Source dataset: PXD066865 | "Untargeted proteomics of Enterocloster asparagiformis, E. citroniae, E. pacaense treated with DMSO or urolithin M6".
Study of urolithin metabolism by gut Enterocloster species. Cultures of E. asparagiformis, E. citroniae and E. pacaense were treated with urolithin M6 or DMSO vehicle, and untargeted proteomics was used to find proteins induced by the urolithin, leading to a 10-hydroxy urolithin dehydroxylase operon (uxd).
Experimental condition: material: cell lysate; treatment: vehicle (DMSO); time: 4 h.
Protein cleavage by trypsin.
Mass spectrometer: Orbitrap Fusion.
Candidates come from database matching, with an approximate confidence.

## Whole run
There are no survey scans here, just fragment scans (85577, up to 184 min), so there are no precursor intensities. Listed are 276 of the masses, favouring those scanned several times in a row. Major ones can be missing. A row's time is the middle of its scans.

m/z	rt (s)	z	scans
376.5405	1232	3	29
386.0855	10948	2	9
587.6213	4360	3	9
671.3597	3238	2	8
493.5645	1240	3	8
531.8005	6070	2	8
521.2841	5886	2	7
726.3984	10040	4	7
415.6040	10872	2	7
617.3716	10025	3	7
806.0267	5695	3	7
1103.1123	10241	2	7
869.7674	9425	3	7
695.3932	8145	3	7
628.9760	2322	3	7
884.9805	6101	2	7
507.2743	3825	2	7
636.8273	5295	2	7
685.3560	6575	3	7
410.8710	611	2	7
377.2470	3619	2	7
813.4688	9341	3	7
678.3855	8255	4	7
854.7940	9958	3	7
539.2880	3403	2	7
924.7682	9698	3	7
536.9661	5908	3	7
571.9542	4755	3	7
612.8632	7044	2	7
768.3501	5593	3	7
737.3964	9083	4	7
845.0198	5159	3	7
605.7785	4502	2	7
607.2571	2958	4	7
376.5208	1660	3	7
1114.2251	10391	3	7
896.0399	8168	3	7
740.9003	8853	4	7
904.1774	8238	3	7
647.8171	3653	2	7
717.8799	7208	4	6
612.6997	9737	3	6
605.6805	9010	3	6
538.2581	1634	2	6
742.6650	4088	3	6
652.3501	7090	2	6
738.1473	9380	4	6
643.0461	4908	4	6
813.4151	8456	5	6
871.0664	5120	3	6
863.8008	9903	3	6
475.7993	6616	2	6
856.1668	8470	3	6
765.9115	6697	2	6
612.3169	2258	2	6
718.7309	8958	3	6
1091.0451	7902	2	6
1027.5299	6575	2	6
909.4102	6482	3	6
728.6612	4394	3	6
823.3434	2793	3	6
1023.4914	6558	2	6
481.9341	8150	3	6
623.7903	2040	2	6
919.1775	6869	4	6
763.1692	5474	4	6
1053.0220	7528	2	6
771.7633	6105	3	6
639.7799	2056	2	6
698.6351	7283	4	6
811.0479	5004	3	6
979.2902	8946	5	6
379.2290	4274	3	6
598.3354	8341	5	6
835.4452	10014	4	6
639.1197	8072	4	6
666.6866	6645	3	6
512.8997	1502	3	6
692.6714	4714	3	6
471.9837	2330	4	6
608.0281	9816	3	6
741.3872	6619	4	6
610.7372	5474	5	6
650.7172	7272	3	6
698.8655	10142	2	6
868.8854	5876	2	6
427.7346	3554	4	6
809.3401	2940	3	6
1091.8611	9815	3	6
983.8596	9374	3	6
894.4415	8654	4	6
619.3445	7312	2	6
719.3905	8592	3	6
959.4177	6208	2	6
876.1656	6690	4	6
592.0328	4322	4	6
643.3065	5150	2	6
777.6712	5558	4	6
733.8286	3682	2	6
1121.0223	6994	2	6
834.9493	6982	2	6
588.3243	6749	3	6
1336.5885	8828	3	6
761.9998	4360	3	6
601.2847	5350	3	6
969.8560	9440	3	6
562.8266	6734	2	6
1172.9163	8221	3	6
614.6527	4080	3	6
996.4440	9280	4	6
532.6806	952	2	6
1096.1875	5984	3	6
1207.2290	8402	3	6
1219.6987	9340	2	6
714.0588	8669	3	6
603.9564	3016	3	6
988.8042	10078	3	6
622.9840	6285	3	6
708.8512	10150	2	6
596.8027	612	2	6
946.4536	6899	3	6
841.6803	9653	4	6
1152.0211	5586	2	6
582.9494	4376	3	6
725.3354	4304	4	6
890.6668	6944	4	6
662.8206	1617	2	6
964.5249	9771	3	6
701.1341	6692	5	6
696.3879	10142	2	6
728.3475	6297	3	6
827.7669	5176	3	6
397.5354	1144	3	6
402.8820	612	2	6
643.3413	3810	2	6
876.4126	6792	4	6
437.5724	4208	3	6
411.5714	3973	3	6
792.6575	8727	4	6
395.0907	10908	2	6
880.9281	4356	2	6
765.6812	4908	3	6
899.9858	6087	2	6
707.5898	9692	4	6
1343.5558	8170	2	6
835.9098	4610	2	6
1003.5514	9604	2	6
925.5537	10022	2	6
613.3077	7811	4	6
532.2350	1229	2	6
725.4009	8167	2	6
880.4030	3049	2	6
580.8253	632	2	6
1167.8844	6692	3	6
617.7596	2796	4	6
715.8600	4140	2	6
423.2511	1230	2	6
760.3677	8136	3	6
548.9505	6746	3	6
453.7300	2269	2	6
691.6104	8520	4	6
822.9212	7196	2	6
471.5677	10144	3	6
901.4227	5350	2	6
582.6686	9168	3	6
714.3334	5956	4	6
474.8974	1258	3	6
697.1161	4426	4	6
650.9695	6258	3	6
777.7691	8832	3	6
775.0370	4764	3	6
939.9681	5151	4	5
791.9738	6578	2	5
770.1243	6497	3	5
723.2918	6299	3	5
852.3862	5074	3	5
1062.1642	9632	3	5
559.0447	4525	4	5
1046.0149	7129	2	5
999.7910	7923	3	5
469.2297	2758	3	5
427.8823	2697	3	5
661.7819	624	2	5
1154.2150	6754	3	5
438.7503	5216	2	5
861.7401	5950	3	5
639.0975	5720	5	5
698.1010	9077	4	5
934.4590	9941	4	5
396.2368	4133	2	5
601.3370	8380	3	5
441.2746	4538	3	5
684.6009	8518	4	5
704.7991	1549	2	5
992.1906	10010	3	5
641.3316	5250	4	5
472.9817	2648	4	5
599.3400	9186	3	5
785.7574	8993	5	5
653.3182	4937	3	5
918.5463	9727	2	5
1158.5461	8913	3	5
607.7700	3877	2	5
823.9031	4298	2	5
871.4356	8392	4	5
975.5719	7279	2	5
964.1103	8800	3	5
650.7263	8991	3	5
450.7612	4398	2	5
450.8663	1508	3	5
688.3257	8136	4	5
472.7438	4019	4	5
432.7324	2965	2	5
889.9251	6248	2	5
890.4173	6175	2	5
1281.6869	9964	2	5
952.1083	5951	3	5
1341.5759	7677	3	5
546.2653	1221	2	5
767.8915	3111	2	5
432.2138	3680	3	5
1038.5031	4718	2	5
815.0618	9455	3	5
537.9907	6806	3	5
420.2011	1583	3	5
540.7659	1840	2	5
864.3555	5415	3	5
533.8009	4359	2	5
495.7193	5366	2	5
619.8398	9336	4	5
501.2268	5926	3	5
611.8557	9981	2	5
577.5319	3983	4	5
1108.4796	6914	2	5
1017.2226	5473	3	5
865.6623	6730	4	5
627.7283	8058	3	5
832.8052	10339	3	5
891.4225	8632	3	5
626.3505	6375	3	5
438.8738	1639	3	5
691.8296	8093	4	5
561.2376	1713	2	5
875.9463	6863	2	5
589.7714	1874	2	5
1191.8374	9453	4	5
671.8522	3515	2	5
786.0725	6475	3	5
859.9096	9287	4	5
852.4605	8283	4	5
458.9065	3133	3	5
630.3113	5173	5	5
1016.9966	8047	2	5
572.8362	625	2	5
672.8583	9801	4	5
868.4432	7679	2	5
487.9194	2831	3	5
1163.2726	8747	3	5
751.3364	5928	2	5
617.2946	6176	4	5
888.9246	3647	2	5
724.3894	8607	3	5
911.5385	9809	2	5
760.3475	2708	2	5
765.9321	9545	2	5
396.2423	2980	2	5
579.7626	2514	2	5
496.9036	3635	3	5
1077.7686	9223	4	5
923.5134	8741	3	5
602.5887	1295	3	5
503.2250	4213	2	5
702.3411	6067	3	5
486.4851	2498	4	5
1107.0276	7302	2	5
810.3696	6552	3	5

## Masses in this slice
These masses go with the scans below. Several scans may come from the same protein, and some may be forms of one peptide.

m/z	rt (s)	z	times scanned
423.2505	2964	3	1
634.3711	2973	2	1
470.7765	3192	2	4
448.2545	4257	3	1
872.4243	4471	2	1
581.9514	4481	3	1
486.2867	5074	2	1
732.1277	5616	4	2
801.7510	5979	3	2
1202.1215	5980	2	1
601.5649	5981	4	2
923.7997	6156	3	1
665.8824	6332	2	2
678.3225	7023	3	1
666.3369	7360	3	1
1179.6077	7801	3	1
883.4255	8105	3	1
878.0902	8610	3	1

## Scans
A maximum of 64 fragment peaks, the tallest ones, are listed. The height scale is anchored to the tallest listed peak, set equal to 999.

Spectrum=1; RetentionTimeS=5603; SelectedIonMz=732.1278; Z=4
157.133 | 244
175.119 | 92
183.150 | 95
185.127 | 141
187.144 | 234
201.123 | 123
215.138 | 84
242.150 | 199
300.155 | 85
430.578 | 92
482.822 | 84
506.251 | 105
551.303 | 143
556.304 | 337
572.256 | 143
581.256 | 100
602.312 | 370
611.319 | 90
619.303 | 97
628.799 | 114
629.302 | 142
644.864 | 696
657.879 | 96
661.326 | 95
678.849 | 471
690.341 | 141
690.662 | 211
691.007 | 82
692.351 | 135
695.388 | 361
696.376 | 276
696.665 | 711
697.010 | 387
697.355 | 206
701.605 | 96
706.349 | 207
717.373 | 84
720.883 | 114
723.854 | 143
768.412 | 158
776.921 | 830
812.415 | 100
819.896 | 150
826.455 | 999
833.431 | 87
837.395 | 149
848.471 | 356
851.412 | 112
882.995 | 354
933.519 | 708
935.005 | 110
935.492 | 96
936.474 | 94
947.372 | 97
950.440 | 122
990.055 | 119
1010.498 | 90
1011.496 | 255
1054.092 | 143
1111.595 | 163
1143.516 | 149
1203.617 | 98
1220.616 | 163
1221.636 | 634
Assignments: 175.119 is y1, 644.864 is y12 2+, 695.388 is y13 2+, 776.921 is y14 2+, 826.455 is y15 2+, 551.303 is y15 3+, 882.995 is y16 2+, 933.519 is y17 2+, 990.055 is y18 2+, 1054.092 is y19 2+, 1111.595 is y20 2+, 185.127 is b2, 300.155 is b3, 947.372 is b8, 768.412 is y14-NH3 2+, 157.133 is a2
Likeliest peptide: AIDEM[Oxidation]QDQITIVYTPLHGTGNIPARR
Match confidence: high

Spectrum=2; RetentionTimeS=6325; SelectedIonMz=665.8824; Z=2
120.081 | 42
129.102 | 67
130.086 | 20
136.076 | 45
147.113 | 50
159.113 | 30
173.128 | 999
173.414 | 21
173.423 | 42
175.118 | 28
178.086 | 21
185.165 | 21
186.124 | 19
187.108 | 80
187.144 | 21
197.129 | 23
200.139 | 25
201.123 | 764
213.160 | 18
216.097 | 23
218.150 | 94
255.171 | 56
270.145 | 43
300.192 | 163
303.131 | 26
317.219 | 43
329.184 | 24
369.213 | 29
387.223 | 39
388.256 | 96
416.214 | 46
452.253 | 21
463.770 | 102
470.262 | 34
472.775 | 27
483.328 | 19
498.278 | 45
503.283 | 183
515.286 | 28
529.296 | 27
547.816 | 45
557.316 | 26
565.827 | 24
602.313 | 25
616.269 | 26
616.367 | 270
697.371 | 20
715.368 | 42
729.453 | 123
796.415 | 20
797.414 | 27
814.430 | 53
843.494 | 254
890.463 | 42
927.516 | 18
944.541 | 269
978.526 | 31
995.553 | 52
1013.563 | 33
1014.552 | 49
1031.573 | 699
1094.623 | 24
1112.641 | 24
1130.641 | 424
Assignments: 147.113 is y1, 218.150 is y2, 317.219 is y3, 388.256 is y4, 503.283 is y5, 616.367 is y6, 729.453 is y7, 843.494 is y8, 944.541 is y9, 472.775 is y9 2+, 1031.573 is y10, 1130.641 is y11, 565.827 is y11 2+, 201.123 is b2, 300.192 is b3, 387.223 is b4, 602.313 is b6, 1014.552 is b10, 129.102 is y1-H2O, 130.086 is y1-NH3, 200.139 is y2-H2O, 927.516 is y9-NH3, 463.770 is y9-H2O 2+, 1013.563 is y10-H2O, 1112.641 is y11-H2O, 557.316 is y11-NH3 2+, 369.213 is b4-H2O, 470.262 is b5-H2O, 173.128 is a2, 159.113 is int(VS-CO), 185.165 is int(IV-CO), 187.108 is int(VS), 213.160 is int(IV), 216.097 is int(TN), 303.131 is int(STN), 329.184 is int(TNL), 416.214 is int(STNL)
Likeliest peptide: SIVSTNLIDAVAK
Match confidence: very high

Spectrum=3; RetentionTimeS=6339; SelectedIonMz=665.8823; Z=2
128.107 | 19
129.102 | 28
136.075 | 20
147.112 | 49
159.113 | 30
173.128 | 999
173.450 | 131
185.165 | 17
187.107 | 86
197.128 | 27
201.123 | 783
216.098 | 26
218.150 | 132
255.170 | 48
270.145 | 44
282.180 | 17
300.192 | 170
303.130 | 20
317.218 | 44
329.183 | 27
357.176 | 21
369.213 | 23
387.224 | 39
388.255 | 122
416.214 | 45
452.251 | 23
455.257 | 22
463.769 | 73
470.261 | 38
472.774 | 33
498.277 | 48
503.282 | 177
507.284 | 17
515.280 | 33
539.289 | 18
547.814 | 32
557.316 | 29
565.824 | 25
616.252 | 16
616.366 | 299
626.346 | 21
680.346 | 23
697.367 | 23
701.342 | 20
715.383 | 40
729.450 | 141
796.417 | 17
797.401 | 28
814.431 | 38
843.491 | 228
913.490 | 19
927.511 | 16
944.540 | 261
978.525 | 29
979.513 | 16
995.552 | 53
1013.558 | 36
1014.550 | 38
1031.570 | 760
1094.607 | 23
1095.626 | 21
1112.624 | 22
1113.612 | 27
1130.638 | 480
Same precursor as scan 2 and at about the same time. The peaks in common include scan 2's y6, y7, y8, y9, y9 2+, y10, y11 and y11 2+.
Assignments: 147.112 is y1, 218.150 is y2, 317.218 is y3, 388.255 is y4, 503.282 is y5, 616.366 is y6, 729.450 is y7, 843.491 is y8, 944.540 is y9, 472.774 is y9 2+, 1031.570 is y10, 1130.638 is y11, 565.824 is y11 2+, 201.123 is b2, 300.192 is b3, 387.224 is b4, 1014.550 is b10, 1113.612 is b11, 129.102 is y1-H2O, 927.511 is y9-NH3, 463.769 is y9-H2O 2+, 1013.558 is y10-H2O, 507.284 is y10-H2O 2+, 1112.624 is y11-H2O, 557.316 is y11-NH3 2+, 282.180 is b3-H2O, 369.213 is b4-H2O, 470.261 is b5-H2O, 173.128 is a2, 159.113 is int(VS-CO), 187.107 is int(VS), 216.098 is int(TN), 303.130 is int(STN), 329.183 is int(TNL), 357.176 is int(DAVA), 416.214 is int(STNL)
Likeliest peptide: SIVSTNLIDAVAK
Match confidence: very high

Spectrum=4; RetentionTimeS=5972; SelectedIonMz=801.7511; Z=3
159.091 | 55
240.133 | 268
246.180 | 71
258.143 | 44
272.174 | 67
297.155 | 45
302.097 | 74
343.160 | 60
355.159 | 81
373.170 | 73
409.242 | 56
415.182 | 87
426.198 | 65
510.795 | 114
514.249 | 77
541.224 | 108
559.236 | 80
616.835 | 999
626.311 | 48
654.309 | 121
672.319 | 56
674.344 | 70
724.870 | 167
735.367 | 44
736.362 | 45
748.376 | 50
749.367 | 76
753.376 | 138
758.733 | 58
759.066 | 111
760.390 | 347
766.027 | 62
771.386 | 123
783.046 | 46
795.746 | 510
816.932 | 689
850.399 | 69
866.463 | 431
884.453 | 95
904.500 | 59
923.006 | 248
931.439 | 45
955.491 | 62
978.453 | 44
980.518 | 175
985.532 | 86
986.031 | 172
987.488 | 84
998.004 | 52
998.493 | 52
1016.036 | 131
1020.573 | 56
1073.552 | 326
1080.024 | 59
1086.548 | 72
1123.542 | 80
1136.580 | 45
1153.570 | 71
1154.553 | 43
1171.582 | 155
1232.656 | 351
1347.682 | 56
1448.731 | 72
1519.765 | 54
Assignments: 246.180 is y2, 409.242 is y3, 1020.573 is y9, 510.795 is y9 2+, 1232.656 is y11, 616.835 is y11 2+, 1347.682 is y12, 674.344 is y12 2+, 1448.731 is y13, 724.870 is y13 2+, 1519.765 is y14, 760.390 is y14 2+, 816.932 is y15 2+, 866.463 is y16 2+, 923.006 is y17 2+, 980.518 is y18 2+, 1016.036 is y19 2+, 1073.552 is y20 2+, 758.733 is y21 3+, 258.143 is b2, 373.170 is b3, 559.236 is b5, 672.319 is b6, 771.386 is b7, 1171.582 is b11, 998.004 is b19 2+, 240.133 is b2-H2O, 355.159 is b3-H2O, 426.198 is b4-H2O, 541.224 is b5-H2O, 654.309 is b6-H2O, 753.376 is b7-H2O, 1153.570 is b11-H2O, 1154.553 is b11-NH3, 626.311 is b12-NH3 2+, 795.746 is precursor-H2O 3+, 302.097 is int(DAD), 415.182 is int(DADL), 759.066 is y21 3+ isotope
Likeliest peptide: EKDADLVLATDPDADRLGVYVK
Match confidence: very high

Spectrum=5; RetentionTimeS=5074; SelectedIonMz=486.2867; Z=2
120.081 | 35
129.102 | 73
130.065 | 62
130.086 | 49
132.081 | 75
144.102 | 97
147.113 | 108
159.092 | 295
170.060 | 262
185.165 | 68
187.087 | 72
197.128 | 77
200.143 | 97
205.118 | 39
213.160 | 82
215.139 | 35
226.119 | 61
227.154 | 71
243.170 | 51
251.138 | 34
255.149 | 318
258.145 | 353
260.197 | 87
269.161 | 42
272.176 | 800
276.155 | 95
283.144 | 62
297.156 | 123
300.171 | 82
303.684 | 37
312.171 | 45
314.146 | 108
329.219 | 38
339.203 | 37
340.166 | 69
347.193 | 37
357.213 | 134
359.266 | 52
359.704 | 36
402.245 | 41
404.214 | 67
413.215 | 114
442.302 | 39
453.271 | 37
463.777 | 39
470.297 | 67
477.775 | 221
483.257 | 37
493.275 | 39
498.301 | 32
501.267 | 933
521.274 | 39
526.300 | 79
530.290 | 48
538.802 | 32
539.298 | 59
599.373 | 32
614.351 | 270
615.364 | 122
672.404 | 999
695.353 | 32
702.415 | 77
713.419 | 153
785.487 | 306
Assignments: 147.113 is y1, 260.197 is y2, 359.266 is y3, 672.404 is y6, 785.487 is y7, 300.171 is b2, 129.102 is y1-H2O, 130.086 is y1-NH3, 243.170 is y2-NH3, 470.297 is y4-NH3, 695.353 is b6-NH3, 272.176 is a2, 477.775 is precursor-NH3 2+, 314.146 is int(GQQ), 413.215 is int(GQQV), 159.092 is imm(W)
Likeliest peptide: WIGQQVLK
Match confidence: high

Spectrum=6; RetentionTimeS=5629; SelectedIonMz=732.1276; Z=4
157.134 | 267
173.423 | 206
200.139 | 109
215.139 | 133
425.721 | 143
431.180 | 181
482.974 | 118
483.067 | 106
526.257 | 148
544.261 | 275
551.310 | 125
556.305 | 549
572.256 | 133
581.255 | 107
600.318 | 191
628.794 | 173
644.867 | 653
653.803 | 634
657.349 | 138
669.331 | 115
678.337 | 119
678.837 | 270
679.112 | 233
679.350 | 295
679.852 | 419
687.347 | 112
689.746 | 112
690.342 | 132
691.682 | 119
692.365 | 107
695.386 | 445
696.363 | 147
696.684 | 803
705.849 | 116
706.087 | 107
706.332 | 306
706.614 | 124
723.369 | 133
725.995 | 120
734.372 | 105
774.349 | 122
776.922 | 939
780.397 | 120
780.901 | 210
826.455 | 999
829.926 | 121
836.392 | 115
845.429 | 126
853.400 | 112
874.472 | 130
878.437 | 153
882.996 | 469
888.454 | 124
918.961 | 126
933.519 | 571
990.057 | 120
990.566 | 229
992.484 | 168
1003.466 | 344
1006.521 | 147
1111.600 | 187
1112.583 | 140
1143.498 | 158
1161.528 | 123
Same precursor as scan 1 and at about the same time. The peaks in common include that scan's y13 2+, y14 2+, y15 2+, y15 3+, y16 2+, y17 2+, y18 2+ and y20 2+.
Assignments: 644.867 is y12 2+, 695.386 is y13 2+, 776.922 is y14 2+, 826.455 is y15 2+, 551.310 is y15 3+, 882.996 is y16 2+, 933.519 is y17 2+, 990.057 is y18 2+, 1111.600 is y20 2+, 1161.528 is b10, 874.472 is y16-NH3 2+, 1143.498 is b10-H2O, 157.134 is a2, 990.566 is y18 2+ isotope
Likeliest peptide: AIDEM[Oxidation]QDQITIVYTPLHGTGNIPARR
Match confidence: high

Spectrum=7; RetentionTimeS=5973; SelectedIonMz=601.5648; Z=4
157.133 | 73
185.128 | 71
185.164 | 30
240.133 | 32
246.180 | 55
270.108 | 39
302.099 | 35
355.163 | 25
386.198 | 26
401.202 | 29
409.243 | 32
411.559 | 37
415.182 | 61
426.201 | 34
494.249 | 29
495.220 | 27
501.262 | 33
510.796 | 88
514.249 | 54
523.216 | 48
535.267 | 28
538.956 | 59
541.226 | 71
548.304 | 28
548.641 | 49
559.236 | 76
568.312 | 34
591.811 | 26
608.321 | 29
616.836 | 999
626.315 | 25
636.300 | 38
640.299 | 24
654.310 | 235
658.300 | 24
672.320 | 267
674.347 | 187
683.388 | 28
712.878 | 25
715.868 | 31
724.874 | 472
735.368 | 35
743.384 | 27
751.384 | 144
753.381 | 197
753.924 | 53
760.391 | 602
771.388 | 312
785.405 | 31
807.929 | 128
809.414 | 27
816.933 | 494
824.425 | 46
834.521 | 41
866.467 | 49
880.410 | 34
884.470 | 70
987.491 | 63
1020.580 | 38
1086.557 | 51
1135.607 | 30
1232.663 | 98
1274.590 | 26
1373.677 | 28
Same neutral mass as scan 4, in a different charge state and at about the same time. Shared peaks include that scan's y9 2+, y11, y11 2+, y12 2+, y13 2+, y14 2+, y15 2+ and y16 2+.
Assignments: 246.180 is y2, 409.243 is y3, 834.521 is y7, 1020.580 is y9, 510.796 is y9 2+, 1135.607 is y10, 568.312 is y10 2+, 1232.663 is y11, 616.836 is y11 2+, 411.559 is y11 3+, 674.347 is y12 2+, 724.874 is y13 2+, 760.391 is y14 2+, 816.933 is y15 2+, 866.467 is y16 2+, 559.236 is b5, 672.320 is b6, 771.388 is b7, 386.198 is b7 2+, 884.470 is b8, 548.304 is y5-NH3, 608.321 is y11-NH3 2+, 715.868 is y13-H2O 2+, 751.384 is y14-H2O 2+, 807.929 is y15-H2O 2+, 240.133 is b2-H2O, 355.163 is b3-H2O, 426.201 is b4-H2O, 541.226 is b5-H2O, 654.310 is b6-H2O, 753.381 is b7-H2O, 626.315 is b12-NH3 2+, 157.133 is int(LA-CO), 185.128 is int(LA), 302.099 is int(DAD), 401.202 is int(LATD), 415.182 is int(DADL)
Likeliest peptide: EKDADLVLATDPDADRLGVYVK
Match confidence: very high

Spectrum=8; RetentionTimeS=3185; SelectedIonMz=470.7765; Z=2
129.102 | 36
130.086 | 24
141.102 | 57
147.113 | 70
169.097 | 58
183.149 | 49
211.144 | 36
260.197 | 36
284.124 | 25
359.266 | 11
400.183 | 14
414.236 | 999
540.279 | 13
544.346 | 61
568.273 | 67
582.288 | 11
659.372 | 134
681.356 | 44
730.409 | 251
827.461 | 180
Assignments: 147.113 is y1, 260.197 is y2, 359.266 is y3, 544.346 is y5, 659.372 is y6, 730.409 is y7, 827.461 is y8, 414.236 is y8 2+, 211.144 is b2, 582.288 is b6, 681.356 is b7, 129.102 is y1-H2O, 130.086 is y1-NH3, 183.149 is a2, 141.102 is int(PA-CO), 169.097 is int(PA), 284.124 is int(PAD), 400.183 is int(DGQV), 568.273 is int(PADGQV)
Likeliest peptide: IPADGQVIK
Match confidence: very high

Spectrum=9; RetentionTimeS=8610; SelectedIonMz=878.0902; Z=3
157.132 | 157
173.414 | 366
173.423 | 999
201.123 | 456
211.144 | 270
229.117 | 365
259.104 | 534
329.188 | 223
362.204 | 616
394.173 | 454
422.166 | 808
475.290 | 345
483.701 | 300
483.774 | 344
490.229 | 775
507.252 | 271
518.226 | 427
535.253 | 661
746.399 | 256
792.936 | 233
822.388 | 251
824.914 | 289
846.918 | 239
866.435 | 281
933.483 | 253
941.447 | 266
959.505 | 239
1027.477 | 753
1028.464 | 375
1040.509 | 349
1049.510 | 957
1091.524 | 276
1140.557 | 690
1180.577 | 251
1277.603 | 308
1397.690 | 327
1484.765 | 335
Assignments: 362.204 is y3, 475.290 is y4, 1027.477 is y8, 1140.557 is y9, 1397.690 is y12, 1049.510 is y19 2+, 259.104 is b3, 422.166 is b4, 535.253 is b5, 1040.509 is y19-H2O 2+, 518.226 is b5-NH3, 394.173 is a4, 201.123 is int(SL), 211.144 is int(IP)
Likeliest peptide: SGNYIPLTGNMSGSLLC[+58.0055]EYVLSQK
Match confidence: high

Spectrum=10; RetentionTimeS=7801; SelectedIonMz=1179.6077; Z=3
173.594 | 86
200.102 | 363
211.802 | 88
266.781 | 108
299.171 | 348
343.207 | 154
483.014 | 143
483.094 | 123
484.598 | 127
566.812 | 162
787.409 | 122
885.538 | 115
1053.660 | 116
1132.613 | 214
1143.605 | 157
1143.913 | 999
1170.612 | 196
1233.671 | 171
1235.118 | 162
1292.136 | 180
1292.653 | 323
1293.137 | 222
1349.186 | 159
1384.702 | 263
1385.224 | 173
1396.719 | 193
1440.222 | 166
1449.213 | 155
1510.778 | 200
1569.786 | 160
Assignments: 343.207 is y3, 1132.613 is y11, 566.812 is y11 2+, 1233.671 is y12, 1396.719 is y13, 1293.137 is y23 2+, 200.102 is b2, 299.171 is b3, 1440.222 is y26-H2O 2+
Likeliest peptide: AQVVNQKAIDEM[Oxidation]QDQITIVYTPLHGTGNIPAR
Match confidence: high

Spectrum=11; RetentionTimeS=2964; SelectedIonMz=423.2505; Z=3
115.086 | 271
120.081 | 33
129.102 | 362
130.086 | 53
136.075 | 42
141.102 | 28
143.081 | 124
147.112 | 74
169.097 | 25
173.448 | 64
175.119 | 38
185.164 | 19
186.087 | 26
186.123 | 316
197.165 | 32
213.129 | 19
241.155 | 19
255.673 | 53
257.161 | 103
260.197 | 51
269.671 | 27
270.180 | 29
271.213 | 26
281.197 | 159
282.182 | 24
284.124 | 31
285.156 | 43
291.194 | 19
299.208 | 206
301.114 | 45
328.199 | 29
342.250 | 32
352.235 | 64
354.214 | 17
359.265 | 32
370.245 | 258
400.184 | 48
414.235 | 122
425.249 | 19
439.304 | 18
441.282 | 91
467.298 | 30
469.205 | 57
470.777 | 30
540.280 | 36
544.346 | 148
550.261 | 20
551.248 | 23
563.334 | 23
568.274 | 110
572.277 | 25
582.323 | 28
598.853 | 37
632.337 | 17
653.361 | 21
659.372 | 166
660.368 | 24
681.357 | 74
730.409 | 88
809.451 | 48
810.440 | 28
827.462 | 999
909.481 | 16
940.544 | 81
Against scan 8, the neutral mass is about 327.19 Da heavier. Recurring here: that scan's y1, y2, y3, y5, y6, y7, y8 and y8 2+. Moved by the same mass: that scan's b6 to 909.481 (b10 here).
Assignments: 147.112 is y1, 260.197 is y2, 359.265 is y3, 544.346 is y5, 659.372 is y6, 730.409 is y7, 827.462 is y8, 414.235 is y8 2+, 940.544 is y9, 470.777 is y9 2+, 563.334 is y11 2+, 598.853 is y12 2+, 143.081 is b2, 328.199 is b4, 441.282 is b5, 269.671 is b6 2+, 909.481 is b10, 129.102 is y1-H2O, 130.086 is y1-NH3, 809.451 is y8-H2O, 810.440 is y8-NH3, 115.086 is a2, 141.102 is int(PA-CO), 169.097 is int(PA), 186.087 is int(GQ), 186.123 is int(GK), 257.161 is int(AGK), 282.182 is int(IPA), 284.124 is int(PAD), 285.156 is int(GQV), 299.208 is int(GKI), 301.114 is int(DGQ), 370.245 is int(AGKI), 400.184 is int(DGQV), 469.205 is int(PADGQ), 568.274 is int(PADGQV)
Likeliest peptide: AAGKIPADGQVIK
Match confidence: very high

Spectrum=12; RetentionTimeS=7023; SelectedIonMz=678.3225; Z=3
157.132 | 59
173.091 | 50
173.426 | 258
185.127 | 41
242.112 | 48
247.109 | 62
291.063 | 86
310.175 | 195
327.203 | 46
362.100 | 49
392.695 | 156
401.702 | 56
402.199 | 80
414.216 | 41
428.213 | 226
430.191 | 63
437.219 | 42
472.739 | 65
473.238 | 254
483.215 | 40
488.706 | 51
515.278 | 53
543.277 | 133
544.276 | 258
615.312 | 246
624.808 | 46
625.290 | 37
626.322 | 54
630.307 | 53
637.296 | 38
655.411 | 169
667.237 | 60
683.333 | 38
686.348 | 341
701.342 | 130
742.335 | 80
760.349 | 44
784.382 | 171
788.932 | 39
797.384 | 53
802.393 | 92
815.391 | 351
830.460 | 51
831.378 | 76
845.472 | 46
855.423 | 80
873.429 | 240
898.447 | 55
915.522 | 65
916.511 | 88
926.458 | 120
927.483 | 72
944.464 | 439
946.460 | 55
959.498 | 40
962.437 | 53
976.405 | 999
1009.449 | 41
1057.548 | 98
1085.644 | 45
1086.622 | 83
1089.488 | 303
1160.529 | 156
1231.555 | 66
Assignments: 310.175 is y2, 473.238 is y3, 544.276 is y4, 615.312 is y5, 686.348 is y6, 815.391 is y7, 976.405 is y8, 488.706 is y8 2+, 1089.488 is y9, 1160.529 is y10, 1231.555 is y11, 430.191 is b4, 543.277 is b5, 630.307 is b6, 701.342 is b7, 802.393 is b8, 401.702 is b8 2+, 873.429 is b9, 437.219 is b9 2+, 944.464 is b10, 472.739 is b10 2+, 1057.548 is b11, 797.384 is y7-H2O, 683.333 is b7-H2O, 784.382 is b8-H2O, 392.695 is b8-H2O 2+, 855.423 is b9-H2O, 428.213 is b9-H2O 2+, 926.458 is b10-H2O, 402.199 is a4, 515.278 is a5, 157.132 is int(AI-CO), 173.091 is int(AT), 185.127 is int(AI), 291.063 is int(C[+58.0055]E), 362.100 is int(C[+58.0055]EA)
Likeliest peptide: DKDAISATAALC[+58.0055]EAAAYYK
Match confidence: high

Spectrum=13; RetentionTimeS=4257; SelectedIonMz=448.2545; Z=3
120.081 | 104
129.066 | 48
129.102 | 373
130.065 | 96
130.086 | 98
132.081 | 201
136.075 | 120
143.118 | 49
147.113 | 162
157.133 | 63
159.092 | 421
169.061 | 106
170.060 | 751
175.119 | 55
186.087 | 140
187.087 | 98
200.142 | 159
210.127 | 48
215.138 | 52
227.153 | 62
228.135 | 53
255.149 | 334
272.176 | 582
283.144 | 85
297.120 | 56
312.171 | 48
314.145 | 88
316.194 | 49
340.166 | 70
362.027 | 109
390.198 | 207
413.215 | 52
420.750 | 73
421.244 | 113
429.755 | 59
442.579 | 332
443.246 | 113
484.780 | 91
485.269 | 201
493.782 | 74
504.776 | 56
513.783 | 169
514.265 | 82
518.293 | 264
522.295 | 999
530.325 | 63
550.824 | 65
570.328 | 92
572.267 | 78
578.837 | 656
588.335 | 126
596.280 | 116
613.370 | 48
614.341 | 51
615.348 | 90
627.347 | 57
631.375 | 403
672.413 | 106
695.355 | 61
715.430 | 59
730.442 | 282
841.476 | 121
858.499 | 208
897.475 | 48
Against scan 5, the neutral mass is about 371.18 Da heavier. The peaks in common include scan 5's y1. Shifted by that mass: scan 5's y2 to 631.375 (y5 here), y3 to 730.442 (y6 here).
Assignments: 147.113 is y1, 390.198 is y3, 518.293 is y4, 631.375 is y5, 316.194 is y5 2+, 730.442 is y6, 858.499 is y7, 429.755 is y7 2+, 493.782 is y8 2+, 522.295 is y9 2+, 578.837 is y10 2+, 129.102 is y1-H2O, 130.086 is y1-NH3, 187.087 is y3-NH3 2+, 613.370 is y5-H2O, 841.476 is y7-NH3, 420.750 is y7-H2O 2+, 421.244 is y7-NH3 2+, 484.780 is y8-H2O 2+, 485.269 is y8-NH3 2+, 513.783 is y9-NH3 2+, 570.328 is y10-NH3 2+, 596.280 is b5-NH3, 695.355 is b6-NH3, 272.176 is a2, 442.579 is precursor-NH3 3+, 186.087 is int(GQ), 228.135 is int(QV), 314.145 is int(GQQ), 413.215 is int(GQQV), 159.092 is imm(W)
Likeliest peptide: WIGQQVLKNEK
Match confidence: very high

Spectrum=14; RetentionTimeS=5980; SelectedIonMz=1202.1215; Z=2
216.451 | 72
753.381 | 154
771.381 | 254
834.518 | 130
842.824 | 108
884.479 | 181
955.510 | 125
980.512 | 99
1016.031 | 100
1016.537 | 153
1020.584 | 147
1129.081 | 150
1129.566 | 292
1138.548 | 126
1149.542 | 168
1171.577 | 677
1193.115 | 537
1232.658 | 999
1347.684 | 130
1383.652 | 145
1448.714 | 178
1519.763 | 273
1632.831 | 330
The same neutral mass as scan 7, in a different charge state and at about the same time. Recurring here: that scan's b7, b8, y7, y9 and y11.
Assignments: 834.518 is y7, 1020.584 is y9, 1232.658 is y11, 1347.684 is y12, 1448.714 is y13, 1519.763 is y14, 1632.831 is y15, 980.512 is y18 2+, 1016.031 is y19 2+, 771.381 is b7, 884.479 is b8, 955.510 is b9, 1171.577 is b11, 1383.652 is b13, 1129.081 is b21 2+, 753.381 is b7-H2O, 1193.115 is precursor-H2O 2+, 1016.537 is y19 2+ isotope
Likeliest peptide: EKDADLVLATDPDADRLGVYVK
Match confidence: high

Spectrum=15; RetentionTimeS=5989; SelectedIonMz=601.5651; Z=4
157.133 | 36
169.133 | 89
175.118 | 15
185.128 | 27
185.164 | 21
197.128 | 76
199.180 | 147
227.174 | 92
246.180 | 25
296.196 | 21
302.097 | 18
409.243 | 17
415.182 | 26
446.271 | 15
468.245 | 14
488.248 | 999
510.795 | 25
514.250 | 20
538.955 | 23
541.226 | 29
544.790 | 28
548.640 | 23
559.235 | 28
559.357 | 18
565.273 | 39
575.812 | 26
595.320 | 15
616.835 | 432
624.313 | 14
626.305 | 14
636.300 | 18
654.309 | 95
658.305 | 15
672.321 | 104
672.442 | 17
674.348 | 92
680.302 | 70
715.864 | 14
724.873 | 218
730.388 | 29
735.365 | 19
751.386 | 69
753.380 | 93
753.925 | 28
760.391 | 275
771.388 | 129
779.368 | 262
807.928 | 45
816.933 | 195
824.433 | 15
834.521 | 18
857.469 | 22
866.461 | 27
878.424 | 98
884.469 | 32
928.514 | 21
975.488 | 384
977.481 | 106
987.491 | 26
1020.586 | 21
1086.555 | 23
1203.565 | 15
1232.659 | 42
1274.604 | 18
The same neutral mass as scan 4, at another charge and at about the same time. Recurring here: scan 4's y9 2+, y11, y11 2+, y12 2+, y13 2+, y14 2+, y15 2+ and y16 2+.
Assignments: 246.180 is y2, 409.243 is y3, 834.521 is y7, 1020.586 is y9, 510.795 is y9 2+, 1232.659 is y11, 616.835 is y11 2+, 674.348 is y12 2+, 724.873 is y13 2+, 760.391 is y14 2+, 816.933 is y15 2+, 866.461 is y16 2+, 559.235 is b5, 672.321 is b6, 771.388 is b7, 884.469 is b8, 715.864 is y13-H2O 2+, 751.386 is y14-H2O 2+, 807.928 is y15-H2O 2+, 857.469 is y16-H2O 2+, 541.226 is b5-H2O, 654.309 is b6-H2O, 753.380 is b7-H2O, 626.305 is b12-NH3 2+, 157.133 is int(LA-CO), 185.128 is int(LA), 302.097 is int(DAD), 415.182 is int(DADL)
Likeliest peptide: EKDADLVLATDPDADRLGVYVK
Match confidence: very high

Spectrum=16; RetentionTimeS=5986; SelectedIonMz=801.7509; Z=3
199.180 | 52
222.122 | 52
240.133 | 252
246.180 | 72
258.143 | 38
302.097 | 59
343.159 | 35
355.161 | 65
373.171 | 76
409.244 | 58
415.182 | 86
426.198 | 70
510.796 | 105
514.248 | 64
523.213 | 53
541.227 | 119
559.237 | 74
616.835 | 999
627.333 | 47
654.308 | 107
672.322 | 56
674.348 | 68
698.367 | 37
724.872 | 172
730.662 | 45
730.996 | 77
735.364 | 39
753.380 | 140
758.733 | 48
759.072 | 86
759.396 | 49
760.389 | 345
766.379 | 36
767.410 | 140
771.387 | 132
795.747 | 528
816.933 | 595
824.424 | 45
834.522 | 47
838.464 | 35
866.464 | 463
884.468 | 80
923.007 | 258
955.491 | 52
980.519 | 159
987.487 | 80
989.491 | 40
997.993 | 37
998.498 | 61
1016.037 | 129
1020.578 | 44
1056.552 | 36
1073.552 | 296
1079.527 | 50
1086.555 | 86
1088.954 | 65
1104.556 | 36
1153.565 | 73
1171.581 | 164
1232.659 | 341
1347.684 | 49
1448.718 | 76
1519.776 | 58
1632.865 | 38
The same neutral mass as scan 15, at another charge and at about the same time. The peaks in common include that scan's y9 2+, y11, y11 2+, y12 2+, y13 2+, y14 2+, y15 2+ and y16 2+.
Assignments: 246.180 is y2, 409.244 is y3, 834.522 is y7, 1020.578 is y9, 510.796 is y9 2+, 1232.659 is y11, 616.835 is y11 2+, 1347.684 is y12, 674.348 is y12 2+, 1448.718 is y13, 724.872 is y13 2+, 1519.776 is y14, 760.389 is y14 2+, 1632.865 is y15, 816.933 is y15 2+, 866.464 is y16 2+, 923.007 is y17 2+, 980.519 is y18 2+, 1016.037 is y19 2+, 1073.552 is y20 2+, 758.733 is y21 3+, 258.143 is b2, 373.171 is b3, 559.237 is b5, 672.322 is b6, 771.387 is b7, 884.468 is b8, 955.491 is b9, 1056.552 is b10, 1171.581 is b11, 997.993 is b19 2+, 1079.527 is b20 2+, 240.133 is b2-H2O, 355.161 is b3-H2O, 426.198 is b4-H2O, 541.227 is b5-H2O, 654.308 is b6-H2O, 753.380 is b7-H2O, 1153.565 is b11-H2O, 989.491 is b19-NH3 2+, 795.747 is precursor-H2O 3+, 302.097 is int(DAD), 415.182 is int(DADL), 759.072 is y21 3+ isotope, 998.498 is b19 2+ isotope
Likeliest peptide: EKDADLVLATDPDADRLGVYVK
Match confidence: very high

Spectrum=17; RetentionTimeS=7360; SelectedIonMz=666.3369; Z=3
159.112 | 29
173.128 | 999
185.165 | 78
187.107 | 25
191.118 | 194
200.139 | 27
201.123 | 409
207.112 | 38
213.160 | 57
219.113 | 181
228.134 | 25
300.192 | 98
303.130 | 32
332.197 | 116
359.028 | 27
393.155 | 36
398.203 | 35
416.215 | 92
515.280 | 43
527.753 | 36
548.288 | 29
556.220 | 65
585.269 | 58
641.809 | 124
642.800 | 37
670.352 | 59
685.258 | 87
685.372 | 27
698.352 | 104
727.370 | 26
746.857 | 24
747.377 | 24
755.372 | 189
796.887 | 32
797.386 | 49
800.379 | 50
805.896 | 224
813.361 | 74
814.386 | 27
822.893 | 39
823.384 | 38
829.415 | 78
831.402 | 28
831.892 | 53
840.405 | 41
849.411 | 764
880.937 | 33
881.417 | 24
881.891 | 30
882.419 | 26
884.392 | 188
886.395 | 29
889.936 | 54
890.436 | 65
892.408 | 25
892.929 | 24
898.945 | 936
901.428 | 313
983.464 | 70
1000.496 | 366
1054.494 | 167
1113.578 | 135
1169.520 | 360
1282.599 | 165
Compared with scan 2, the neutral mass is about 666.24 Da heavier. Recurring here: scan 2's b2 and b3. Shifted by that mass: that scan's y1 to 813.361 (y6 here), y2 to 884.392 (y7 here), y3 to 983.464 (y8 here), y4 to 1054.494 (y9 here), y5 to 1169.520 (y10 here).
Assignments: 393.155 is y3, 556.220 is y4, 685.258 is y5, 813.361 is y6, 884.392 is y7, 983.464 is y8, 1054.494 is y9, 527.753 is y9 2+, 1169.520 is y10, 585.269 is y10 2+, 1282.599 is y11, 641.809 is y11 2+, 698.352 is y12 2+, 755.372 is y13 2+, 805.896 is y14 2+, 849.411 is y15 2+, 898.945 is y16 2+, 201.123 is b2, 300.192 is b3, 746.857 is y13-NH3 2+, 796.887 is y14-H2O 2+, 797.386 is y14-NH3 2+, 840.405 is y15-H2O 2+, 889.936 is y16-H2O 2+, 890.436 is y16-NH3 2+, 173.128 is a2, 159.112 is int(VS-CO), 185.165 is int(IV-CO), 187.107 is int(VS), 200.139 is int(AK), 213.160 is int(IV), 228.134 is int(NL), 303.130 is int(STN), 416.215 is int(STNL)
Likeliest peptide: SIVSTNLIDAVAKEYGC[+58.0055]R
Match confidence: high

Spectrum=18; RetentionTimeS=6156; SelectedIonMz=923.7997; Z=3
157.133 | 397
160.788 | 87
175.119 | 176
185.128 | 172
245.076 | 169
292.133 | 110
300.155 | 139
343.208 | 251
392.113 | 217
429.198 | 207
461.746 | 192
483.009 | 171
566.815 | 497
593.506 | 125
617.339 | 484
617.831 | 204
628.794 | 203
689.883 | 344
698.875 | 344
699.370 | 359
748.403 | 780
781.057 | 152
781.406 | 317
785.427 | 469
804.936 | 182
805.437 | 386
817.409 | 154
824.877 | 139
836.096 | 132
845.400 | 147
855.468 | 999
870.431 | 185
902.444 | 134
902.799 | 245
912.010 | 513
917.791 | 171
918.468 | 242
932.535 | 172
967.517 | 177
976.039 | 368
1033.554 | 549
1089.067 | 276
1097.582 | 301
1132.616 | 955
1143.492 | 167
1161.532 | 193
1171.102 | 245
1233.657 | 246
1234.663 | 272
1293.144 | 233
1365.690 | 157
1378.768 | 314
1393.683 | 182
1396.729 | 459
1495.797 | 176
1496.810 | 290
Compared with scan 6, the neutral mass is about 156.10 Da lighter. Shifted by that mass, divided by the ion's charge: that scan's y12 2+ to 566.815 (y11 2+ here), y13 2+ to 617.339 (y12 2+ here), y14 2+ to 698.875 (y13 2+ here), y15 2+ to 748.403 (y14 2+ here), y16 2+ to 804.936 (y15 2+ here).
Assignments: 175.119 is y1, 343.208 is y3, 785.427 is y8, 461.746 is y9 2+, 1132.616 is y11, 566.815 is y11 2+, 1233.657 is y12, 617.339 is y12 2+, 1396.729 is y13, 698.875 is y13 2+, 1495.797 is y14, 748.403 is y14 2+, 804.936 is y15 2+, 855.468 is y16 2+, 912.010 is y17 2+, 976.039 is y18 2+, 1033.554 is y19 2+, 1097.582 is y20 2+, 1171.102 is y21 2+, 1293.144 is y23 2+, 185.128 is b2, 300.155 is b3, 429.198 is b4, 967.517 is y18-NH3 2+, 1089.067 is y20-NH3 2+, 1143.492 is b10-H2O, 157.133 is a2, 917.791 is precursor-H2O 3+, 245.076 is int(DE), 392.113 is int(DEM[Oxidation]), 1234.663 is y12 isotope, 1496.810 is y14 isotope
Likeliest peptide: AIDEM[Oxidation]QDQITIVYTPLHGTGNIPAR
Match confidence: very high

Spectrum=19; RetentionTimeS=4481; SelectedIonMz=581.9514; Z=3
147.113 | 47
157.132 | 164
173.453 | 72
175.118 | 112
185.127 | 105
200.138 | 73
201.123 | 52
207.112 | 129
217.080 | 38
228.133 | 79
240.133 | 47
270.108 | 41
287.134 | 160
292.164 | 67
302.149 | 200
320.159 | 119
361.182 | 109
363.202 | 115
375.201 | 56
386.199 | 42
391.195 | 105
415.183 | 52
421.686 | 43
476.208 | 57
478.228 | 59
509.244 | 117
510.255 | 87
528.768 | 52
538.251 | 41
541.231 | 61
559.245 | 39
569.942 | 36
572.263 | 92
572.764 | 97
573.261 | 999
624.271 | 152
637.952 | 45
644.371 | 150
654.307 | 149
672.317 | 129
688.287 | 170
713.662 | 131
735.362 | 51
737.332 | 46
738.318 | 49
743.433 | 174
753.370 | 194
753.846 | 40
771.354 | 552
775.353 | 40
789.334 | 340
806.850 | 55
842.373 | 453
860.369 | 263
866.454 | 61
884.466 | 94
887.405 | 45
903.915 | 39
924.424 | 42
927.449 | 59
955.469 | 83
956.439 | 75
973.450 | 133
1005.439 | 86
Against scan 14, the neutral mass is about 659.40 Da lighter. The peaks in common include that scan's b8. Shifted by that mass: that scan's y7 to 175.118 (y1 here), y9 to 361.182 (y3 here), y11 to 573.261 (y5 here), y12 to 688.287 (y6 here), y13 to 789.334 (y7 here).
Assignments: 175.118 is y1, 361.182 is y3, 476.208 is y4, 573.261 is y5, 287.134 is y5 2+, 688.287 is y6, 789.334 is y7, 860.369 is y8, 973.450 is y9, 672.317 is b6, 386.199 is b7 2+, 884.466 is b8, 421.686 is y8-H2O 2+, 478.228 is y9-H2O 2+, 240.133 is b2-H2O, 654.307 is b6-H2O, 753.370 is b7-H2O, 866.454 is b8-H2O, 157.132 is int(LA-CO), 185.127 is int(LA), 217.080 is int(TD), 415.183 is int(DADL)
Likeliest peptide: EKDADLVLATDPDADR
Match confidence: very high

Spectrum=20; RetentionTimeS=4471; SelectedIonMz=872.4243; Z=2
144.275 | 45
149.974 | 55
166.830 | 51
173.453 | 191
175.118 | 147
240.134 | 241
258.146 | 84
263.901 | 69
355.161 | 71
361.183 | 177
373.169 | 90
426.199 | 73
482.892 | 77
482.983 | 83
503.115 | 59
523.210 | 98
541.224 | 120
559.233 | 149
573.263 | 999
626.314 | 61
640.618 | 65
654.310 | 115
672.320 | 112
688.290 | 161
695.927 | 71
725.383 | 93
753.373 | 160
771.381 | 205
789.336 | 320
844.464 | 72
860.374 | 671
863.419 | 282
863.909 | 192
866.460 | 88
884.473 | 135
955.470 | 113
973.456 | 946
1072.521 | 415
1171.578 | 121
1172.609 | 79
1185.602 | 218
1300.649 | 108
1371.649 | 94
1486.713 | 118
Same neutral mass as scan 19, in a different charge state and at about the same time. Recurring here: that scan's b8, y1, y3, y5, y6, y7, y8 and y9.
Assignments: 175.118 is y1, 361.183 is y3, 573.263 is y5, 688.290 is y6, 789.336 is y7, 860.374 is y8, 973.456 is y9, 1072.521 is y10, 1185.602 is y11, 1300.649 is y12, 1371.649 is y13, 1486.713 is y14, 258.146 is b2, 373.169 is b3, 559.233 is b5, 672.320 is b6, 771.381 is b7, 884.473 is b8, 1171.578 is b11, 240.134 is b2-H2O, 355.161 is b3-H2O, 426.199 is b4-H2O, 541.224 is b5-H2O, 654.310 is b6-H2O, 753.373 is b7-H2O, 866.460 is b8-H2O, 626.314 is b12-NH3 2+, 863.419 is precursor-H2O 2+, 863.909 is precursor-NH3 2+
Likeliest peptide: EKDADLVLATDPDADR
Match confidence: very high

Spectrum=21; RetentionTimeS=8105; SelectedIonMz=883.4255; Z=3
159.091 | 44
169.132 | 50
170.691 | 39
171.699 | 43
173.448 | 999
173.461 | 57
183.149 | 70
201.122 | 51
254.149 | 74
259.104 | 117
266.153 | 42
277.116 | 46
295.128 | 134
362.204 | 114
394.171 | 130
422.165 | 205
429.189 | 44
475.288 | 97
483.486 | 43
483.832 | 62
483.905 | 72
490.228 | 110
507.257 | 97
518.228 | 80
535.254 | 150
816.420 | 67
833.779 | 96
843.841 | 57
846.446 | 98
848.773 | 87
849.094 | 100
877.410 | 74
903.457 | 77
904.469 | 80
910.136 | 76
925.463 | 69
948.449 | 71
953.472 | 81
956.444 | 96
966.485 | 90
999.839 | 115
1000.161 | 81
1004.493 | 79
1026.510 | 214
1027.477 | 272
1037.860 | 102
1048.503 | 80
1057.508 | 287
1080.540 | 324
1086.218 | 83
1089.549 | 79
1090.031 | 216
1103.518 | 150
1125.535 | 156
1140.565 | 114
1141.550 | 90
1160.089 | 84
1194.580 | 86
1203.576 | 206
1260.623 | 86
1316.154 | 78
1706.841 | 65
Compared with scan 9, the neutral mass is about 16.01 Da heavier. The peaks in common include that scan's b3, b4, b5, y3, y4, y8 and y9. Moved by the same mass, divided by the ion's charge: scan 9's y19 2+ to 1057.508.
Assignments: 362.204 is y3, 475.288 is y4, 1027.477 is y8, 1140.565 is y9, 1057.508 is y19 2+, 259.104 is b3, 422.165 is b4, 535.254 is b5, 846.446 is b8, 903.457 is b9, 1048.503 is y19-H2O 2+, 518.228 is b5-NH3, 394.171 is a4, 507.257 is a5, 877.410 is precursor-H2O 3+
Likeliest peptide: SGNYIPLTGNM[+15.9949]SGSLLC[+58.0055]EYVLSQK
Match confidence: high

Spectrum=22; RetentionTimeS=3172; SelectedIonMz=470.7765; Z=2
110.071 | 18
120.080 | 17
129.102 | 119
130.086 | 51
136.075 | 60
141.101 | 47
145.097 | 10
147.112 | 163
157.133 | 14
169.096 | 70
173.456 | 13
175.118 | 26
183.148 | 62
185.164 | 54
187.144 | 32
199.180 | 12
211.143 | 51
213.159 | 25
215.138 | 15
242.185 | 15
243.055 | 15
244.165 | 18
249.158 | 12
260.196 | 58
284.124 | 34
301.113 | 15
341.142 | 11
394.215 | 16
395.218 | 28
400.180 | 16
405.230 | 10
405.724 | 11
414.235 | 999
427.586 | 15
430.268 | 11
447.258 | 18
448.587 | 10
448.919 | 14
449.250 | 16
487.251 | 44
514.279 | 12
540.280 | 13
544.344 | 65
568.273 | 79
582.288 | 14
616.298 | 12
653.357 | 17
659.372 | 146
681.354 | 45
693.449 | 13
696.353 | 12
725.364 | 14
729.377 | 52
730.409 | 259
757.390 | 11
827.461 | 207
Same precursor as scan 8 and at about the same time. Recurring here: scan 8's b7, y1, y2, y5, y6, y7, y8 and y8 2+.
Assignments: 147.112 is y1, 260.196 is y2, 244.165 is y4 2+, 544.344 is y5, 659.372 is y6, 730.409 is y7, 827.461 is y8, 414.235 is y8 2+, 211.143 is b2, 582.288 is b6, 681.354 is b7, 129.102 is y1-H2O, 130.086 is y1-NH3, 242.185 is y2-H2O, 405.230 is y8-H2O 2+, 405.724 is y8-NH3 2+, 183.148 is a2, 653.357 is a7, 141.101 is int(PA-CO), 169.096 is int(PA), 185.164 is int(VI-CO), 213.159 is int(VI), 284.124 is int(PAD), 301.113 is int(DGQ), 341.142 is int(PADG), 400.180 is int(DGQV), 568.273 is int(PADGQV)
Likeliest peptide: IPADGQVIK
Match confidence: very high

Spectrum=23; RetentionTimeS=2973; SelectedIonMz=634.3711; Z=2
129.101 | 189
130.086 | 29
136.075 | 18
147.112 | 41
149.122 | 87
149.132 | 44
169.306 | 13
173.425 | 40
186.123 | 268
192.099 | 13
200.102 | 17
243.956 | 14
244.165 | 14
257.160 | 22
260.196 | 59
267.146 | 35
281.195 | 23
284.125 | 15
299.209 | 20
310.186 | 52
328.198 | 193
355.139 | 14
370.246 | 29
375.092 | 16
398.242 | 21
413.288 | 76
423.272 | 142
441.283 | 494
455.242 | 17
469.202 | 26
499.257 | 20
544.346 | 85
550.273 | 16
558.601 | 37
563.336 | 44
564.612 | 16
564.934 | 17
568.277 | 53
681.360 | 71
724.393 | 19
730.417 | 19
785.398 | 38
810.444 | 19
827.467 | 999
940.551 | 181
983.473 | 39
Same neutral mass as scan 11, in a different charge state and at about the same time. The peaks in common include scan 11's b5, y1, y2, y5, y7, y8, y9 and y11 2+.
Assignments: 147.112 is y1, 260.196 is y2, 544.346 is y5, 730.417 is y7, 827.467 is y8, 940.551 is y9, 563.336 is y11 2+, 200.102 is b3, 328.198 is b4, 441.283 is b5, 724.393 is b8, 455.242 is b10 2+, 129.101 is y1-H2O, 130.086 is y1-NH3, 810.444 is y8-NH3, 310.186 is b4-H2O, 423.272 is b5-H2O, 413.288 is a5, 186.123 is int(GK), 257.160 is int(AGK), 284.125 is int(PAD), 299.209 is int(GKI), 370.246 is int(AGKI), 398.242 is int(GQVI), 469.202 is int(PADGQ), 568.277 is int(PADGQV)
Likeliest peptide: AAGKIPADGQVIK
Match confidence: very high

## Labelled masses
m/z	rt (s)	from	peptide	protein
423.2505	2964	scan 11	AAGKIPADGQVIK	Phosphoglucomutase (A0A3E2VC02)
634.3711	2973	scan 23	AAGKIPADGQVIK	Phosphoglucomutase (A0A3E2VC02)
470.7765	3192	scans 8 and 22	IPADGQVIK	Phosphoglucomutase (A0A3E2VC02)
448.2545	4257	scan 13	WIGQQVLKNEK	Phosphoglucomutase (A0A3E2VC02)
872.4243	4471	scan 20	EKDADLVLATDPDADR	Phosphoglucomutase (A0A3E2VC02)
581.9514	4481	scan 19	EKDADLVLATDPDADR	Phosphoglucomutase (A0A3E2VC02)
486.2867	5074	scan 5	WIGQQVLK	Phosphoglucomutase (A0A3E2VC02)
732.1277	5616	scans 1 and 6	AIDEM[Oxidation]QDQITIVYTPLHGTGNIPARR	Phosphoglucomutase (A0A3E2VC02)
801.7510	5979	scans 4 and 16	EKDADLVLATDPDADRLGVYVK	Phosphoglucomutase (A0A3E2VC02)
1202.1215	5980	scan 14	EKDADLVLATDPDADRLGVYVK	Phosphoglucomutase (A0A3E2VC02)
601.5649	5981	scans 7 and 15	EKDADLVLATDPDADRLGVYVK	Phosphoglucomutase (A0A3E2VC02)
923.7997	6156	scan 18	AIDEM[Oxidation]QDQITIVYTPLHGTGNIPAR	Phosphoglucomutase (A0A3E2VC02)
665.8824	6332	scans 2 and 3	SIVSTNLIDAVAK	Phosphoglucomutase (A0A3E2VC02)
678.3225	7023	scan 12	DKDAISATAALC[+58.0055]EAAAYYK	Phosphoglucomutase (A0A3E2VC02)
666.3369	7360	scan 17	SIVSTNLIDAVAKEYGC[+58.0055]R	Phosphoglucomutase (A0A3E2VC02)
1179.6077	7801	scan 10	AQVVNQKAIDEM[Oxidation]QDQITIVYTPLHGTGNIPAR	Phosphoglucomutase (A0A3E2VC02)
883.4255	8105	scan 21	SGNYIPLTGNM[+15.9949]SGSLLC[+58.0055]EYVLSQK	Phosphoglucomutase (A0A3E2VC02)
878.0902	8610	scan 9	SGNYIPLTGNMSGSLLC[+58.0055]EYVLSQK	Phosphoglucomutase (A0A3E2VC02)

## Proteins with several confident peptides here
- Scans 1, 2, 3, 4, 5, 6, 7, 8, 9, 10, 11, 12, 13, 14, 15, 16, 17, 18, 19, 20, 21, 22 and 23: 13 peptides of Phosphoglucomutase (ABID13_002388, A0A3E2VC02, Enterocloster citroniae). These scans cover residues 216-248, 294-315, 319-342, 344-374, 384-394 and 418-436 of its 578 residues.